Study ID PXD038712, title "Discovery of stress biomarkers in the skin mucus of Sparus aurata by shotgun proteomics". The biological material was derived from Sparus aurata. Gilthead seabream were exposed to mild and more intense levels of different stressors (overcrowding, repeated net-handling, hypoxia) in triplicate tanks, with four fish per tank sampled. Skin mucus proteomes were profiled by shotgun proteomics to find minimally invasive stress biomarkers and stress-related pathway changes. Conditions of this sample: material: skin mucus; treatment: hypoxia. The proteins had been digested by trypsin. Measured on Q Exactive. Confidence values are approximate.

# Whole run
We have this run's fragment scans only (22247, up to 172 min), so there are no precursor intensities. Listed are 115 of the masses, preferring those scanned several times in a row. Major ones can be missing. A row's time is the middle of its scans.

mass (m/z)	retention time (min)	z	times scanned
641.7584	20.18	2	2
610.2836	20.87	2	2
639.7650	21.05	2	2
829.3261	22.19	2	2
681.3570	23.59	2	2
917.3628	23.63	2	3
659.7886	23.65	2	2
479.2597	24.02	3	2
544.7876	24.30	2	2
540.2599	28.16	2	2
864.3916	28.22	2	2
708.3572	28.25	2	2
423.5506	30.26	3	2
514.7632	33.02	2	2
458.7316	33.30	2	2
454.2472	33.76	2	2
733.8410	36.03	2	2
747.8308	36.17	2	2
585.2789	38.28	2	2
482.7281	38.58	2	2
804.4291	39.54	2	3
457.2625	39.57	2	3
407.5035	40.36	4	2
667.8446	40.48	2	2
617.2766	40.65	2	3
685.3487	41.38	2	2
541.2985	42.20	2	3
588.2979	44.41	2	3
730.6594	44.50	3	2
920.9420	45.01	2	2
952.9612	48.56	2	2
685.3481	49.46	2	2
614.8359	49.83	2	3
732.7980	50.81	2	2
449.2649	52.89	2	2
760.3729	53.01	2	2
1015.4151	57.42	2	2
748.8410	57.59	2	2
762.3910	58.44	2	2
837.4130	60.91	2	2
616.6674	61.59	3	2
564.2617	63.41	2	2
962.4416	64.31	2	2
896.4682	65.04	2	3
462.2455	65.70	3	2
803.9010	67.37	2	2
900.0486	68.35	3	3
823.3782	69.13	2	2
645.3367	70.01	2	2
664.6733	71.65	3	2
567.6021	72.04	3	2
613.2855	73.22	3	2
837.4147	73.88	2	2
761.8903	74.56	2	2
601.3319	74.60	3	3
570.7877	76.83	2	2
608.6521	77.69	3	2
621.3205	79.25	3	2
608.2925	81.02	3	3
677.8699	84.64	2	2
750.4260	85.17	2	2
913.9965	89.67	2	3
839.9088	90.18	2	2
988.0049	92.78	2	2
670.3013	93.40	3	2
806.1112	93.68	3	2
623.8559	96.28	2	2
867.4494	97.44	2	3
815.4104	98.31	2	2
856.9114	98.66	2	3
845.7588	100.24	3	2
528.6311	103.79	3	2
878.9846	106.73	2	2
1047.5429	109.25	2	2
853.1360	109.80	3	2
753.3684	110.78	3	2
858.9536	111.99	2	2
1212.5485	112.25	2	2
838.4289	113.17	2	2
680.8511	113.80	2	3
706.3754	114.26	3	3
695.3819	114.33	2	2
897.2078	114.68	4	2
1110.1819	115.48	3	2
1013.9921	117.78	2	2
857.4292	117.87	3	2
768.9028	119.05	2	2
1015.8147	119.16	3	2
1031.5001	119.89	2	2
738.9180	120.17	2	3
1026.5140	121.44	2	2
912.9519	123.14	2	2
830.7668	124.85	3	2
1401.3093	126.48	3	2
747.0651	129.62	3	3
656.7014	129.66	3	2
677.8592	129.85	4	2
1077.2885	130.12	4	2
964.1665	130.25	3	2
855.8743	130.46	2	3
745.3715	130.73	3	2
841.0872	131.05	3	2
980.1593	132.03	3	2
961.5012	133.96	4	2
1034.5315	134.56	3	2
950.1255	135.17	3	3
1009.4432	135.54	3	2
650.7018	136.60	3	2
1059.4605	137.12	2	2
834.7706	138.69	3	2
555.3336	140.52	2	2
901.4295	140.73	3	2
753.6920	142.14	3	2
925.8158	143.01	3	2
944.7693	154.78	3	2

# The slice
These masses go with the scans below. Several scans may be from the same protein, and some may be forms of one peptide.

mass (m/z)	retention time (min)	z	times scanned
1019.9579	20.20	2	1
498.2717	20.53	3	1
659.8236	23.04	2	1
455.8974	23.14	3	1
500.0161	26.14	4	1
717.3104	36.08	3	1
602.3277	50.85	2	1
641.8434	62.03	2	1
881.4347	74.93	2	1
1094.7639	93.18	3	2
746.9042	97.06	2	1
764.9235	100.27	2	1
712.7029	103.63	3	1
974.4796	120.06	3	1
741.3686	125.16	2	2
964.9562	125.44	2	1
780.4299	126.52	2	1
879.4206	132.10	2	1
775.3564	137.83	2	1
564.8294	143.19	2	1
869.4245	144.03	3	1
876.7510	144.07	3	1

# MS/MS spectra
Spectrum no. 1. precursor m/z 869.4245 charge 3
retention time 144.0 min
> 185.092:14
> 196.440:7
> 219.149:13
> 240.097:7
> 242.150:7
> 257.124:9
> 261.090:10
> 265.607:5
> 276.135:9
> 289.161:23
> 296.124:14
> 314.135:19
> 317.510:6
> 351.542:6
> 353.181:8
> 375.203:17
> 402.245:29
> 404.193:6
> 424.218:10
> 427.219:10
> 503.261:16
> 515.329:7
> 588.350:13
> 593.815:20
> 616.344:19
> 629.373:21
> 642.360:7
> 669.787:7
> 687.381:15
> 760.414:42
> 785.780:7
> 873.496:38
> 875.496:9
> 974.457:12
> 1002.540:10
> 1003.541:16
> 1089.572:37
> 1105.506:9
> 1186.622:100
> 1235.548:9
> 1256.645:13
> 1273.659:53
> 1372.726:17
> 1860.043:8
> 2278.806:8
Interpretation: VFQQLAGDDMEVSPSELMNILNR, very high
Protein: Calpain small 1a (capns1a, U5YQT2)
Identified fragments: 289.16 = y2 | 402.25 = y3 | 515.33 = y4 | 629.37 = y5 | 760.41 = y6 | 873.50 = y7 | 1002.54 = y8 | 1089.57 = y9 | 1186.62 = y10 | 593.82 = y10^2+ | 1273.66 = y11 | 1372.73 = y12 | 375.20 = b3 | 503.26 = b4 | 616.34 = b5 | 687.38 = b6 | 974.46 = b9 | 1105.51 = b10 | 219.15 = a2 | 588.35 = a5 | 185.09 = internal SP | 242.15 = internal QL | 257.12 = internal QQ | 261.09 = internal ME | 276.14 = internal FQ | 296.12 = internal PSE-H2O | 314.14 = internal PSE | 404.19 = internal FQQ | 427.22 = internal PSEL

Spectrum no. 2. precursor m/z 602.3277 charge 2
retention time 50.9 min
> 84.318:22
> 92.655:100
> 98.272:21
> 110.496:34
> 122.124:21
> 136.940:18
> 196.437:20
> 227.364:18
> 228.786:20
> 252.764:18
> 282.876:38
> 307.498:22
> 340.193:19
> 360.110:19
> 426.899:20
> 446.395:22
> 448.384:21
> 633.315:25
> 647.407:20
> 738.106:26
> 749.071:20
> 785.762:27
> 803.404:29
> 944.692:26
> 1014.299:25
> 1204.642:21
Interpretation: ISSISYHQIR, low
Protein: Polypeptide N-acetylgalactosaminyltransferase (GALNT13, A0A671YW14), if the peptide is right
Identified fragments: 803.40 = y6 | 633.32 = b6-H2O

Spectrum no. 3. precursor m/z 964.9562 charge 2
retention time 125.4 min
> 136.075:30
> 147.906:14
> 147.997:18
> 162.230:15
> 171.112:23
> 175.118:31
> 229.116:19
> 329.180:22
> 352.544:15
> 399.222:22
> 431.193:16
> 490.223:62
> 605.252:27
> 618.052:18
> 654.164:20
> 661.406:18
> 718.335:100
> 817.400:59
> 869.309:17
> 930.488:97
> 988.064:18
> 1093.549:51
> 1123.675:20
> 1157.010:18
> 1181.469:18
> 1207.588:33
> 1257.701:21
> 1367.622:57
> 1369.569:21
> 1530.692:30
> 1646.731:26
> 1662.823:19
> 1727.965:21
Interpretation: IGLDYC[+57.0215]NYLVLDEADR, very high
Protein: RNA helicase (LOC115587515, A0A671TVN7)
Identified fragments: 175.12 = y1 | 490.22 = y4 | 605.25 = y5 | 718.34 = y6 | 817.40 = y7 | 930.49 = y8 | 1093.55 = y9 | 1207.59 = y10 | 1367.62 = y11 | 1530.69 = y12 | 171.11 = b2 | 399.22 = b4 | 229.12 = internal LD | 136.08 = imm Y

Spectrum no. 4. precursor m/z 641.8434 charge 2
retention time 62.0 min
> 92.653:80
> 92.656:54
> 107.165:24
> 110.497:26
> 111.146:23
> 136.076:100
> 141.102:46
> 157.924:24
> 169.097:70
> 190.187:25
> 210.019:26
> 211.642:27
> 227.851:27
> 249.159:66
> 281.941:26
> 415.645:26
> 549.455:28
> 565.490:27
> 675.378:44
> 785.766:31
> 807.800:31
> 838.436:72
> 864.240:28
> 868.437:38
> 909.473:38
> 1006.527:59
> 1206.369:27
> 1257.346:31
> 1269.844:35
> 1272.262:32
Interpretation: IYPAYSNSVLR, high
Protein: Uncharacterized protein (A0A671UBK6)
Identified fragments: 675.38 = y6 | 838.44 = y7 | 909.47 = y8 | 1006.53 = y9 | 249.16 = a2 | 136.08 = imm Y

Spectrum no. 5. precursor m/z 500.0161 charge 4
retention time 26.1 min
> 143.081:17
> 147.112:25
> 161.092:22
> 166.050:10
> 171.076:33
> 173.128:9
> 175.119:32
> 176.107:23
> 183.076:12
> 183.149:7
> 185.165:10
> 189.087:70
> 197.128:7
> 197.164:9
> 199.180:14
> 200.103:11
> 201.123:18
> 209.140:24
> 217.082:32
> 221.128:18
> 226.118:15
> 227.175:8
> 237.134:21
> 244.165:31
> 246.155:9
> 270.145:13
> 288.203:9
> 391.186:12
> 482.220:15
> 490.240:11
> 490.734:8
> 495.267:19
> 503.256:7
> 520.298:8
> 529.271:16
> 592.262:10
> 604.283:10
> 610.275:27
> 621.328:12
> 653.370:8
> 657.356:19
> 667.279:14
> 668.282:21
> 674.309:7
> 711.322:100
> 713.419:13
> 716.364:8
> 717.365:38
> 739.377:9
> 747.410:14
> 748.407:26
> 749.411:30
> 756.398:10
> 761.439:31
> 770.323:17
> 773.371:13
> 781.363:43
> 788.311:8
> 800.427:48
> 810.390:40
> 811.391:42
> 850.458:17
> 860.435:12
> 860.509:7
Interpretation: KREDINPTDKPSIQEAR, high
Protein: Carboxymethylenebutenolidase homolog (CMBL, A0A671XEN8)
Identified fragments: 175.12 = y1 | 246.16 = y2 | 503.26 = y4 | 800.43 = y7 | 621.33 = y11^2+ | 529.27 = b4 | 756.40 = b6 | 739.38 = b6-NH3

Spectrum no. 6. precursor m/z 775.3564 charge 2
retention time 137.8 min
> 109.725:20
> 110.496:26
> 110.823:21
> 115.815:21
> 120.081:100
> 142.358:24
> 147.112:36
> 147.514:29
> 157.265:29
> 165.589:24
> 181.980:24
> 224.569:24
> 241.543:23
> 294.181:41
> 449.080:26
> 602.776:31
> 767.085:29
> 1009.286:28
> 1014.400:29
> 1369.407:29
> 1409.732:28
Interpretation: unassigned

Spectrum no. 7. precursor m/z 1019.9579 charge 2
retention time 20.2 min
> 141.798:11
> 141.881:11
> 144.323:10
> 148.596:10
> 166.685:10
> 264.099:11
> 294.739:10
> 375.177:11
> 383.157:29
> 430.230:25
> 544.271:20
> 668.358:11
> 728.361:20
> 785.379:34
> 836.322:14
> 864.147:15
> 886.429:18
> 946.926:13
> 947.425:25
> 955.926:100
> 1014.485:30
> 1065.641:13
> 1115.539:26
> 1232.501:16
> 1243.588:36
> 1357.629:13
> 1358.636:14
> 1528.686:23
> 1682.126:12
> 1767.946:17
Interpretation: GAP[+15.9949]GPDGNNGATGATGPSGGPGEK, very low
Protein: Collagen, type I, alpha 2 (COL1A2, A0A671TPX8), if the peptide is right
Identified fragments: 430.23 = y4 | 544.27 = y6 | 728.36 = y8 | 785.38 = y9 | 886.43 = y10 | 1014.49 = y12 | 1115.54 = y13 | 1243.59 = y15 | 1357.63 = y16 | 1528.69 = y18 | 955.93 = y22^2+ | 946.93 = y22-H2O^2+ | 947.43 = y22-NH3^2+ | 836.32 = b10-NH3 | 383.16 = internal P[+15.9949]GPD | 1358.64 = y16 isotope

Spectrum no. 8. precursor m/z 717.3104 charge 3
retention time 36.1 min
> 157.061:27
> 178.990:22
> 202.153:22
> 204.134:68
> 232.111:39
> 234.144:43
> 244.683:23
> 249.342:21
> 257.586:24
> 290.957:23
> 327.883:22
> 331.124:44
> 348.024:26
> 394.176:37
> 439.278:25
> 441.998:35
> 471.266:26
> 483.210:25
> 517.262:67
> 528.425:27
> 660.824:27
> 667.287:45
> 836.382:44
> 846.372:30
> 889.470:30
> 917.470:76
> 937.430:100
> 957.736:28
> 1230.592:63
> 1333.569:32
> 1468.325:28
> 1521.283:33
Interpretation: SDQQC[+57.0215]VVSDGHTAEELC[+57.0215]SK, high
Protein: Inosine-5'-monophosphate dehydrogenase (IMPDH, A0A671VQF1)
Identified fragments: 234.14 = y2 | 394.18 = y3 | 836.38 = y7 | 937.43 = y8 | 1333.57 = y12 | 667.29 = y12^2+ | 846.37 = y15^2+ | 331.12 = b3

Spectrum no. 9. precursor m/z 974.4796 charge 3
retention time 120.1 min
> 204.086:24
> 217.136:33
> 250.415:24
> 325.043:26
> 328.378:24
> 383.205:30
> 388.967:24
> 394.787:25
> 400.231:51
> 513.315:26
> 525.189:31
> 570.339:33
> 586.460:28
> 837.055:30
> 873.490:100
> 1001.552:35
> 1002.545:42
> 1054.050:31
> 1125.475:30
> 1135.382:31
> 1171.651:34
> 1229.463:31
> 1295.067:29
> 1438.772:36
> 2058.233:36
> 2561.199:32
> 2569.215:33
Interpretation: GSSGESGPPGPSGAP[+15.9949]GTSGPLGLQGFVGLPGAR, very low
Protein: Collagen, type I, alpha 2 (COL1A2, A0A671TPX8), if the peptide is right
Identified fragments: 400.23 = y4 | 513.32 = y5 | 570.34 = y6 | 873.49 = y9 | 1001.55 = y10 | 1171.65 = y12 | 1125.48 = b14 | 383.21 = y4-NH3

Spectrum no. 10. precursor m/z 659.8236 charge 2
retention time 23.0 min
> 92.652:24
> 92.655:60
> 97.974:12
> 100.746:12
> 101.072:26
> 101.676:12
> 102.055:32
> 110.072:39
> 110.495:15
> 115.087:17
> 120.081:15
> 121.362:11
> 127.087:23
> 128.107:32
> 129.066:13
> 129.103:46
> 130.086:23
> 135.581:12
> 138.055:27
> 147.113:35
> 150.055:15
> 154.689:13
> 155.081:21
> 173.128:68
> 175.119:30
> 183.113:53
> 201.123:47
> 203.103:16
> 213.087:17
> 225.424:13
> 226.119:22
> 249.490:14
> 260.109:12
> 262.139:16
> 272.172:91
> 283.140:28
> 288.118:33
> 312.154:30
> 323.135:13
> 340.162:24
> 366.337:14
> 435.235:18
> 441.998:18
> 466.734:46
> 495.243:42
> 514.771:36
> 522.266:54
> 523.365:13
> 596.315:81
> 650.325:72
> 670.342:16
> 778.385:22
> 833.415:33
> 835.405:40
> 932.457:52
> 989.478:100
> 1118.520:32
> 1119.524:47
Interpretation: VTEGPGQQSYPR, very high
Protein: Neoverrucotoxin subunit beta-like (LOC115571486, A0A671Y2T3)
Identified fragments: 175.12 = y1 | 272.17 = y2 | 435.24 = y3 | 522.27 = y4 | 650.33 = y5 | 778.39 = y6 | 835.41 = y7 | 932.46 = y8 | 466.73 = y8^2+ | 989.48 = y9 | 495.24 = y9^2+ | 1118.52 = y10 | 201.12 = b2 | 183.11 = b2-H2O | 312.15 = b3-H2O | 173.13 = a2 | 127.09 = internal GP-CO | 155.08 = internal GP | 283.14 = internal PGQ | 288.12 = internal TEG | 340.16 = internal GPGQ | 101.07 = imm Q | 102.06 = imm E

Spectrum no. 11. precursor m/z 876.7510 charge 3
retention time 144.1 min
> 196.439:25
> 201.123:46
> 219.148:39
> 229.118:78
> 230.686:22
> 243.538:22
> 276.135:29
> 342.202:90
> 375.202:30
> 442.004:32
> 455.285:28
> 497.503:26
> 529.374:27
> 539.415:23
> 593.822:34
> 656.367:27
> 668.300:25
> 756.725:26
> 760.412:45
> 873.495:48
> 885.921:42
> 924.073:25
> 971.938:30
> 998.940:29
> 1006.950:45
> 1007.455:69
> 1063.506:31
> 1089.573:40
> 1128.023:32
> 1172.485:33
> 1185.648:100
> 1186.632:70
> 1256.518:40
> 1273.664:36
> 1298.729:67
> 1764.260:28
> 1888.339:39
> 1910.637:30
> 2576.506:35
Interpretation: VFQQLAGDDMEVSPSELMNILNR and a sodium ion in place of a proton (+21.982 Da), position not fixed by the fragments, low
Protein: Calpain small 1a (capns1a, U5YQT2), if the peptide is right
Identified fragments: 760.41 = y6 | 873.50 = y7 | 1089.57 = y9 | 1186.63 = y10 | 593.82 = y10^2+ | 1273.66 = y11 | 1006.95 = y18^2+ | 1063.51 = y19^2+ | 375.20 = b3 | 1256.52 = b11 | 219.15 = a2 | 1007.46 = y18^2+ isotope

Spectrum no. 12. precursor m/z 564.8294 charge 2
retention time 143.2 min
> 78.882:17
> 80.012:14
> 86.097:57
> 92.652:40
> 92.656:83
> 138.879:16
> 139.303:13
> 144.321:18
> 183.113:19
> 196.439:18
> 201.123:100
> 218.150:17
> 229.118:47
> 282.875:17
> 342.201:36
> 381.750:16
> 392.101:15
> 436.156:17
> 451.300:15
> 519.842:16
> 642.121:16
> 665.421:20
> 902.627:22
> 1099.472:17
Interpretation: DLLDILVEAK, high
Protein: RNA helicase (LOC115587515, A0A671TVN7)
Identified fragments: 218.15 = y2 | 229.12 = b2 | 342.20 = b3 | 201.12 = a2 | 86.10 = imm L/I

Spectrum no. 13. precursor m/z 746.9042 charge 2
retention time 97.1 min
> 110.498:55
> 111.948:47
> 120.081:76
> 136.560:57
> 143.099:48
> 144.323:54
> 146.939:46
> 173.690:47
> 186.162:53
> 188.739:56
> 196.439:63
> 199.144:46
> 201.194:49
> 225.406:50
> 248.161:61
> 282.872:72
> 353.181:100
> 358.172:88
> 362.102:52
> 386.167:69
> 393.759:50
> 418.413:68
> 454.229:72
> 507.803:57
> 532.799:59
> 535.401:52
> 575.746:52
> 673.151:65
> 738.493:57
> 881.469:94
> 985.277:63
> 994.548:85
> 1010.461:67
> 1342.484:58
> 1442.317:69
Interpretation: GDNVLINTYSGVLK, low
Protein: mitogen-activated protein kinase kinase kinase (MAP3K5, A0A671VD32), if the peptide is right
Identified fragments: 881.47 = y8 | 994.55 = y9 | 386.17 = b4 | 358.17 = a4

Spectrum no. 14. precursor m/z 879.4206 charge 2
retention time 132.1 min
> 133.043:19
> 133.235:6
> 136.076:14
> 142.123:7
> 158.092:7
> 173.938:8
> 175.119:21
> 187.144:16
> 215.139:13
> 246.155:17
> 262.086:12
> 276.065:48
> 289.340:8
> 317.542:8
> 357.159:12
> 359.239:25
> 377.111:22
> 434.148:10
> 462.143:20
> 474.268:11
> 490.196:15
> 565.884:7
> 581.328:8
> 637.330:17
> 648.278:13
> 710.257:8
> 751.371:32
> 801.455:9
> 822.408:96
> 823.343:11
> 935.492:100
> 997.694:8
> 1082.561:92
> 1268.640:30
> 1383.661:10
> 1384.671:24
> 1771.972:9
Interpretation: LTC[+57.0215]DWFLANYDIAR, very high
Protein: GDP-L-fucose synthase (GFUS, A0A671UWY8)
Identified fragments: 175.12 = y1 | 246.16 = y2 | 359.24 = y3 | 474.27 = y4 | 637.33 = y5 | 751.37 = y6 | 822.41 = y7 | 935.49 = y8 | 1082.56 = y9 | 1268.64 = y10 | 1383.66 = y11 | 215.14 = b2 | 490.20 = b4 | 823.34 = b6 | 158.09 = y1-NH3 | 357.16 = b3-H2O | 187.14 = a2 | 262.09 = internal TC[+57.0215] | 276.07 = internal C[+57.0215]D | 377.11 = internal TC[+57.0215]D | 462.14 = internal C[+57.0215]DW | 133.04 = imm C(cam) | 136.08 = imm Y

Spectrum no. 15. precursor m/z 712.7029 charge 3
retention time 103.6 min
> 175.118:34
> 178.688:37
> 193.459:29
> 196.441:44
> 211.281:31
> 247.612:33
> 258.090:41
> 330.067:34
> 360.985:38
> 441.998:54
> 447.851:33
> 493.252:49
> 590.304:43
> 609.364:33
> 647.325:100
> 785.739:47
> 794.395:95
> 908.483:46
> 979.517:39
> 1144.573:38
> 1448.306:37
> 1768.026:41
Interpretation: unassigned

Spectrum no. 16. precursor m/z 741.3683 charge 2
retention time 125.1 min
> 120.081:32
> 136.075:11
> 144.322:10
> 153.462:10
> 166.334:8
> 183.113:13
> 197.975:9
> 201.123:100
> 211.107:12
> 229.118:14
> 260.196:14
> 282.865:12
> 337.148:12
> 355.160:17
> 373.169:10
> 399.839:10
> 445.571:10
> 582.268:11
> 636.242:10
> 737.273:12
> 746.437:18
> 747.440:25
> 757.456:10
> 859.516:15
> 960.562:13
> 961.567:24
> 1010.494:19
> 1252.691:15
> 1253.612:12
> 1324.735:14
Interpretation: EVGSVSDIIFEMR, high
Protein: Clustered mitochondria protein homolog (si:ch211-166a6.5, A0A671VX12)
Identified fragments: 582.27 = y4 | 1010.49 = y8 | 1253.61 = y11 | 229.12 = b2 | 373.17 = b4 | 211.11 = b2-H2O | 355.16 = b4-H2O | 201.12 = a2 | 120.08 = imm F

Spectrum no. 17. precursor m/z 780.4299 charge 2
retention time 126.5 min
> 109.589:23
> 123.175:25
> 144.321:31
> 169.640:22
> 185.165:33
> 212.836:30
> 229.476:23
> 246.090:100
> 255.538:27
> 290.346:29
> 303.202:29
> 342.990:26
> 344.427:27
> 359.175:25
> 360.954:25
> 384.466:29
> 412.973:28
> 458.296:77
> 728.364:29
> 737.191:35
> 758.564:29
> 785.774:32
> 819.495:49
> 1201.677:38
Interpretation: MNLPGEVTFLPLTK, high
Protein: Structural maintenance of chromosomes protein (SMC3, A0A671VZ42)
Identified fragments: 458.30 = y4 | 819.50 = y7 | 1201.68 = y11 | 246.09 = b2 | 359.18 = b3

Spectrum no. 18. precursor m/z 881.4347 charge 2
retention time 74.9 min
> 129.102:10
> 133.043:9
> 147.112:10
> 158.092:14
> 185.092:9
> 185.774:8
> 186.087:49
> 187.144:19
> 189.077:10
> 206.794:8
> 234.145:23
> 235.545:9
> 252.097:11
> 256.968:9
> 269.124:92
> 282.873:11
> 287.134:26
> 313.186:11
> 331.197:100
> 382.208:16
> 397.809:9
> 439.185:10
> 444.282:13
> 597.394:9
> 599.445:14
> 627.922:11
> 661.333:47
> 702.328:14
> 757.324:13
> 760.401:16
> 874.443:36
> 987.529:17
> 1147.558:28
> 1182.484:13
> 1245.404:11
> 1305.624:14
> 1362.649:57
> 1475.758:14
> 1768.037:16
Interpretation: NATLGGTC[+57.0215]LNVGC[+57.0215]IPSK, very high
Protein: Dihydrolipoyl dehydrogenase (DLD, A0A671UEK6)
Identified fragments: 147.11 = y1 | 234.15 = y2 | 331.20 = y3 | 444.28 = y4 | 661.33 = y6 | 760.40 = y7 | 874.44 = y8 | 987.53 = y9 | 1147.56 = y10 | 1305.62 = y12 | 1362.65 = y13 | 186.09 = b2 | 287.13 = b3 | 129.10 = y1-H2O | 313.19 = y3-H2O | 269.12 = b3-H2O | 382.21 = b4-H2O | 757.32 = b8-H2O | 158.09 = a2 | 185.09 = internal PS | 133.04 = imm C(cam)

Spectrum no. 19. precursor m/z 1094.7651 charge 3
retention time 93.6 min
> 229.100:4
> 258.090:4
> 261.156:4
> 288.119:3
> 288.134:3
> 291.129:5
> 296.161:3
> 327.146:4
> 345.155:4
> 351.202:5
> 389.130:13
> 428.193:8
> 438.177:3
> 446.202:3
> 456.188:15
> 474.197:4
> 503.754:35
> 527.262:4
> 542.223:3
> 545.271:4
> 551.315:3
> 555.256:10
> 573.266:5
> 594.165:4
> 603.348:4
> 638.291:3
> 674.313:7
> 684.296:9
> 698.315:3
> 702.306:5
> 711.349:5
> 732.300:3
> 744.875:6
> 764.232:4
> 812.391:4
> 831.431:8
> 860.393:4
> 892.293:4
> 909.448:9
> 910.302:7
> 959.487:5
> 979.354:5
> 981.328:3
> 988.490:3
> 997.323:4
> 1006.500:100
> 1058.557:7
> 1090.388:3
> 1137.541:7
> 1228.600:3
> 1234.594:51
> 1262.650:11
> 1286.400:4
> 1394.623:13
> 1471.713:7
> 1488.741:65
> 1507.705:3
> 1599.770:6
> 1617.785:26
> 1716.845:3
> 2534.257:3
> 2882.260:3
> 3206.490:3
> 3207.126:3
Interpretation: TDGC[+57.0215]C[+57.0215]STQSC[+57.0215]EC[+57.0215]NTNLC[+57.0215]PMPPTC[+57.0215]SLGFK, very high
Protein: Uncharacterized protein (A0A671UBK6)
Identified fragments: 351.20 = y3 | 551.32 = y5 | 711.35 = y6 | 812.39 = y7 | 909.45 = y8 | 1006.50 = y9 | 503.75 = y9^2+ | 1137.54 = y10 | 1234.59 = y11 | 1394.62 = y12 | 1507.71 = y13 | 594.17 = b5 | 910.30 = b8 | 1286.40 = b11 | 988.49 = y9-H2O | 764.23 = b7-H2O | 892.29 = b8-H2O | 229.10 = internal PM | 258.09 = internal C[+57.0215]P | 296.16 = internal PPT | 389.13 = internal C[+57.0215]PM | 456.19 = internal PPTC[+57.0215]
Further peaks fit a co-eluting peptide: EGTWVEPEGFVQNNTQLNK, charge 2, m/z 1095.53; its peaks: 261.16 = y2 | 288.12 = b3 | 474.20 = b4 | 573.27 = b5 | 603.35 = y5 | 702.31 = b6 | 831.43 = y7 | 959.49 = y8 | 1058.56 = y9 | 1262.65 = y11 | 1488.74 = y13 | 1617.79 = y14 | 1716.85 = y15

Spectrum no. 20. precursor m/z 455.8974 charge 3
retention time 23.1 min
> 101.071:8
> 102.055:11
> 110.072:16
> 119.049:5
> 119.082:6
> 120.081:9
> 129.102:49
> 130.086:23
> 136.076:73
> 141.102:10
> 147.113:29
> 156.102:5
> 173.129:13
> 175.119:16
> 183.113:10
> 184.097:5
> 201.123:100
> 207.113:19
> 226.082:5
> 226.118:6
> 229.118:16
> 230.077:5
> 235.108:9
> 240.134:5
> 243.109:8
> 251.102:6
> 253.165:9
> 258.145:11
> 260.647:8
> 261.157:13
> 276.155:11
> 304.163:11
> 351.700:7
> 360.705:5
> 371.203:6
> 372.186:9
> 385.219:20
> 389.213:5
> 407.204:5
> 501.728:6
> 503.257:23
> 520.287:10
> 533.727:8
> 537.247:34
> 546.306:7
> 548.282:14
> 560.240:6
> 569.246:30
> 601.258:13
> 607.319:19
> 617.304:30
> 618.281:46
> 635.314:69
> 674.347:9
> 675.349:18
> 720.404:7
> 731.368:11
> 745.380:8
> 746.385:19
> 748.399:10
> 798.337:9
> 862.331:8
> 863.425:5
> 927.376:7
Interpretation: LRDYSLDNQNK, very high
Protein: Clustered mitochondria protein homolog (si:ch211-166a6.5, A0A671VX12)
Identified fragments: 147.11 = y1 | 261.16 = y2 | 389.21 = y3 | 503.26 = y4 | 618.28 = y5 | 731.37 = y6 | 385.22 = b3 | 548.28 = b4 | 635.31 = b5 | 748.40 = b6 | 863.43 = b7 | 129.10 = y1-H2O | 130.09 = y1-NH3 | 371.20 = y3-H2O | 372.19 = y3-NH3 | 601.26 = y5-NH3 | 253.17 = b2-NH3 | 617.30 = b5-H2O | 520.29 = a4 | 607.32 = a5 | 720.40 = a6 | 101.07 = imm Q | 136.08 = imm Y

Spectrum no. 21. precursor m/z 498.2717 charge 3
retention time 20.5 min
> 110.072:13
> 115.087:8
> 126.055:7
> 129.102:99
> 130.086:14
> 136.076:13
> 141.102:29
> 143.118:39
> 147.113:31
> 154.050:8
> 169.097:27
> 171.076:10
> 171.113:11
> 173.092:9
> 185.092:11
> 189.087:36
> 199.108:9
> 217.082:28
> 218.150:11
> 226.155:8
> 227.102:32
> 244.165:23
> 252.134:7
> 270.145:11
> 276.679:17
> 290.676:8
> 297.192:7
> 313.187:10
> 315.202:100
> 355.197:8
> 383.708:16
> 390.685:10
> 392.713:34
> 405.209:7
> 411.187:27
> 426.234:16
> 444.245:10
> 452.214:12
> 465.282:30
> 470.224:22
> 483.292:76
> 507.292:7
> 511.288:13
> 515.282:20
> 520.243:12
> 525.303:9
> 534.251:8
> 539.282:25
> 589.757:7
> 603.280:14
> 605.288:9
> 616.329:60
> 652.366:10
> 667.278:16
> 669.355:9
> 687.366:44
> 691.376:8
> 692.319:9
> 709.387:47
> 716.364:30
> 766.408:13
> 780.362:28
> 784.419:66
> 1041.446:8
Interpretation: [-17.0265]-QSGIPAGLVINSEPK, moderate
Protein: ATPase family AAA domain containing 5b (atad5b, A0A671URX2), if the peptide is right
Identified fragments: 147.11 = y1 | 244.17 = y2 | 687.37 = y6 | 691.38 = y14^2+ | 129.10 = y1-H2O | 130.09 = y1-NH3 | 226.16 = y2-H2O | 355.20 = y3-H2O | 669.36 = y6-H2O | 520.24 = b6-NH3 | 171.08 = a2

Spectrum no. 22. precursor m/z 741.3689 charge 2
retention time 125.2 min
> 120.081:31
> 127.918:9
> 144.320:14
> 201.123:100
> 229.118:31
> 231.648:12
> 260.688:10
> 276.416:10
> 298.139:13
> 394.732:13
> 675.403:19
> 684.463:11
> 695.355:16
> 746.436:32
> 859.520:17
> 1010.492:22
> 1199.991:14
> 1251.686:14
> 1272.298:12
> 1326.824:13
Interpretation: EVGSVSDIIFEMR, high
Protein: Clustered mitochondria protein homolog (si:ch211-166a6.5, A0A671VX12)
Identified fragments: 695.36 = y5 | 1010.49 = y8 | 229.12 = b2 | 201.12 = a2 | 120.08 = imm F

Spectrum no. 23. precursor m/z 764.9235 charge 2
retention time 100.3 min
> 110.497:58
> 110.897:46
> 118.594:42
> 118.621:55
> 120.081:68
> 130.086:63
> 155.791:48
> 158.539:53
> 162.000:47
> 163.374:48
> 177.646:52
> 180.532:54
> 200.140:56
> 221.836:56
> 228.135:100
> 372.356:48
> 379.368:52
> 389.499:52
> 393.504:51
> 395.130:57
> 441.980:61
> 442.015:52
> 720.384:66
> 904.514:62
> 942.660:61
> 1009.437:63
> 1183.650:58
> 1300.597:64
Interpretation: NLTPQAALSPEFLK, low
Protein: Pyridine nucleotide-disulfide oxidoreductase domain-containing protein 2 (pyroxd2, A0A671VYA8), if the peptide is right
Identified fragments: 720.38 = y6 | 904.51 = y8 | 228.14 = b2 | 130.09 = y1-NH3 | 1183.65 = y11-NH3 | 200.14 = a2 | 120.08 = imm F

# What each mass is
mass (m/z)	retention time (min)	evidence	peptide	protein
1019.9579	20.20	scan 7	GAP[+15.9949]GPDGNNGATGATGPSGGPGEK (only a guess)	COL1A2, if the peptide is right
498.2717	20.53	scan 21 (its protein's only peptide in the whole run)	[-17.0265]-QSGIPAGLVINSEPK (uncertain)	atad5b, if the peptide is right (rests on one peptide)
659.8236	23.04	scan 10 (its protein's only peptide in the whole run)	VTEGPGQQSYPR	Neoverrucotoxin subunit beta-like (A0A671Y2T3) (rests on one peptide)
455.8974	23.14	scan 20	LRDYSLDNQNK	si:ch211-166a6.5
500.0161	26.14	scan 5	KREDINPTDKPSIQEAR	CMBL
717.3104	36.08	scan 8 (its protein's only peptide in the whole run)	SDQQC[+57.0215]VVSDGHTAEELC[+57.0215]SK	IMPDH (rests on one peptide)
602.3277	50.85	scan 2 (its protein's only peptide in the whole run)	ISSISYHQIR (uncertain)	GALNT13, if the peptide is right (rests on one peptide)
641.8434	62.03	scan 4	IYPAYSNSVLR	Uncharacterized protein (A0A671UBK6)
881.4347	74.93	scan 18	NATLGGTC[+57.0215]LNVGC[+57.0215]IPSK	DLD
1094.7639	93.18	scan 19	TDGC[+57.0215]C[+57.0215]STQSC[+57.0215]EC[+57.0215]NTNLC[+57.0215]PMPPTC[+57.0215]SLGFK	Uncharacterized protein (A0A671UBK6)
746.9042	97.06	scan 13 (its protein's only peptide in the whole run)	GDNVLINTYSGVLK (uncertain)	MAP3K5, if the peptide is right (rests on one peptide)
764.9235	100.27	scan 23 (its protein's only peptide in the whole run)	NLTPQAALSPEFLK (uncertain)	pyroxd2, if the peptide is right (rests on one peptide)
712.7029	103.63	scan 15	no label	-
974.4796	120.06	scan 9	GSSGESGPPGPSGAP[+15.9949]GTSGPLGLQGFVGLPGAR (only a guess)	COL1A2, if the peptide is right
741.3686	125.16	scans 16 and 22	EVGSVSDIIFEMR	si:ch211-166a6.5
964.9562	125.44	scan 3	IGLDYC[+57.0215]NYLVLDEADR	RNA helicase (A0A671TVN7)
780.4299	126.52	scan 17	MNLPGEVTFLPLTK	SMC3
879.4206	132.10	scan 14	LTC[+57.0215]DWFLANYDIAR	GFUS
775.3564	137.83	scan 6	no label	-
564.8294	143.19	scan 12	DLLDILVEAK	RNA helicase (A0A671TVN7)
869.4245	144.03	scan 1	VFQQLAGDDMEVSPSELMNILNR	capns1a
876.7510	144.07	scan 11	VFQQLAGDDMEVSPSELMNILNR, carrying a sodium ion in place of a proton (+21.982 Da) at an undetermined site (only a guess)	capns1a, if the peptide is right

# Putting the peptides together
- Scans 3 and 12: 2 peptides of RNA helicase (LOC115587515, A0A671TVN7). These scans cover residues 399-414 and 635-644 of its 738 residues.
- Scans 4 and 19: 2 peptides of Uncharacterized protein (A0A671UBK6). These scans cover residues 229-239 and 532-559 of its 1041 residues.
- Scans 16, 20 and 22: 2 peptides of Clustered mitochondria protein homolog (si:ch211-166a6.5, A0A671VX12). These scans cover residues 677-689 and 912-922 of its 1405 residues.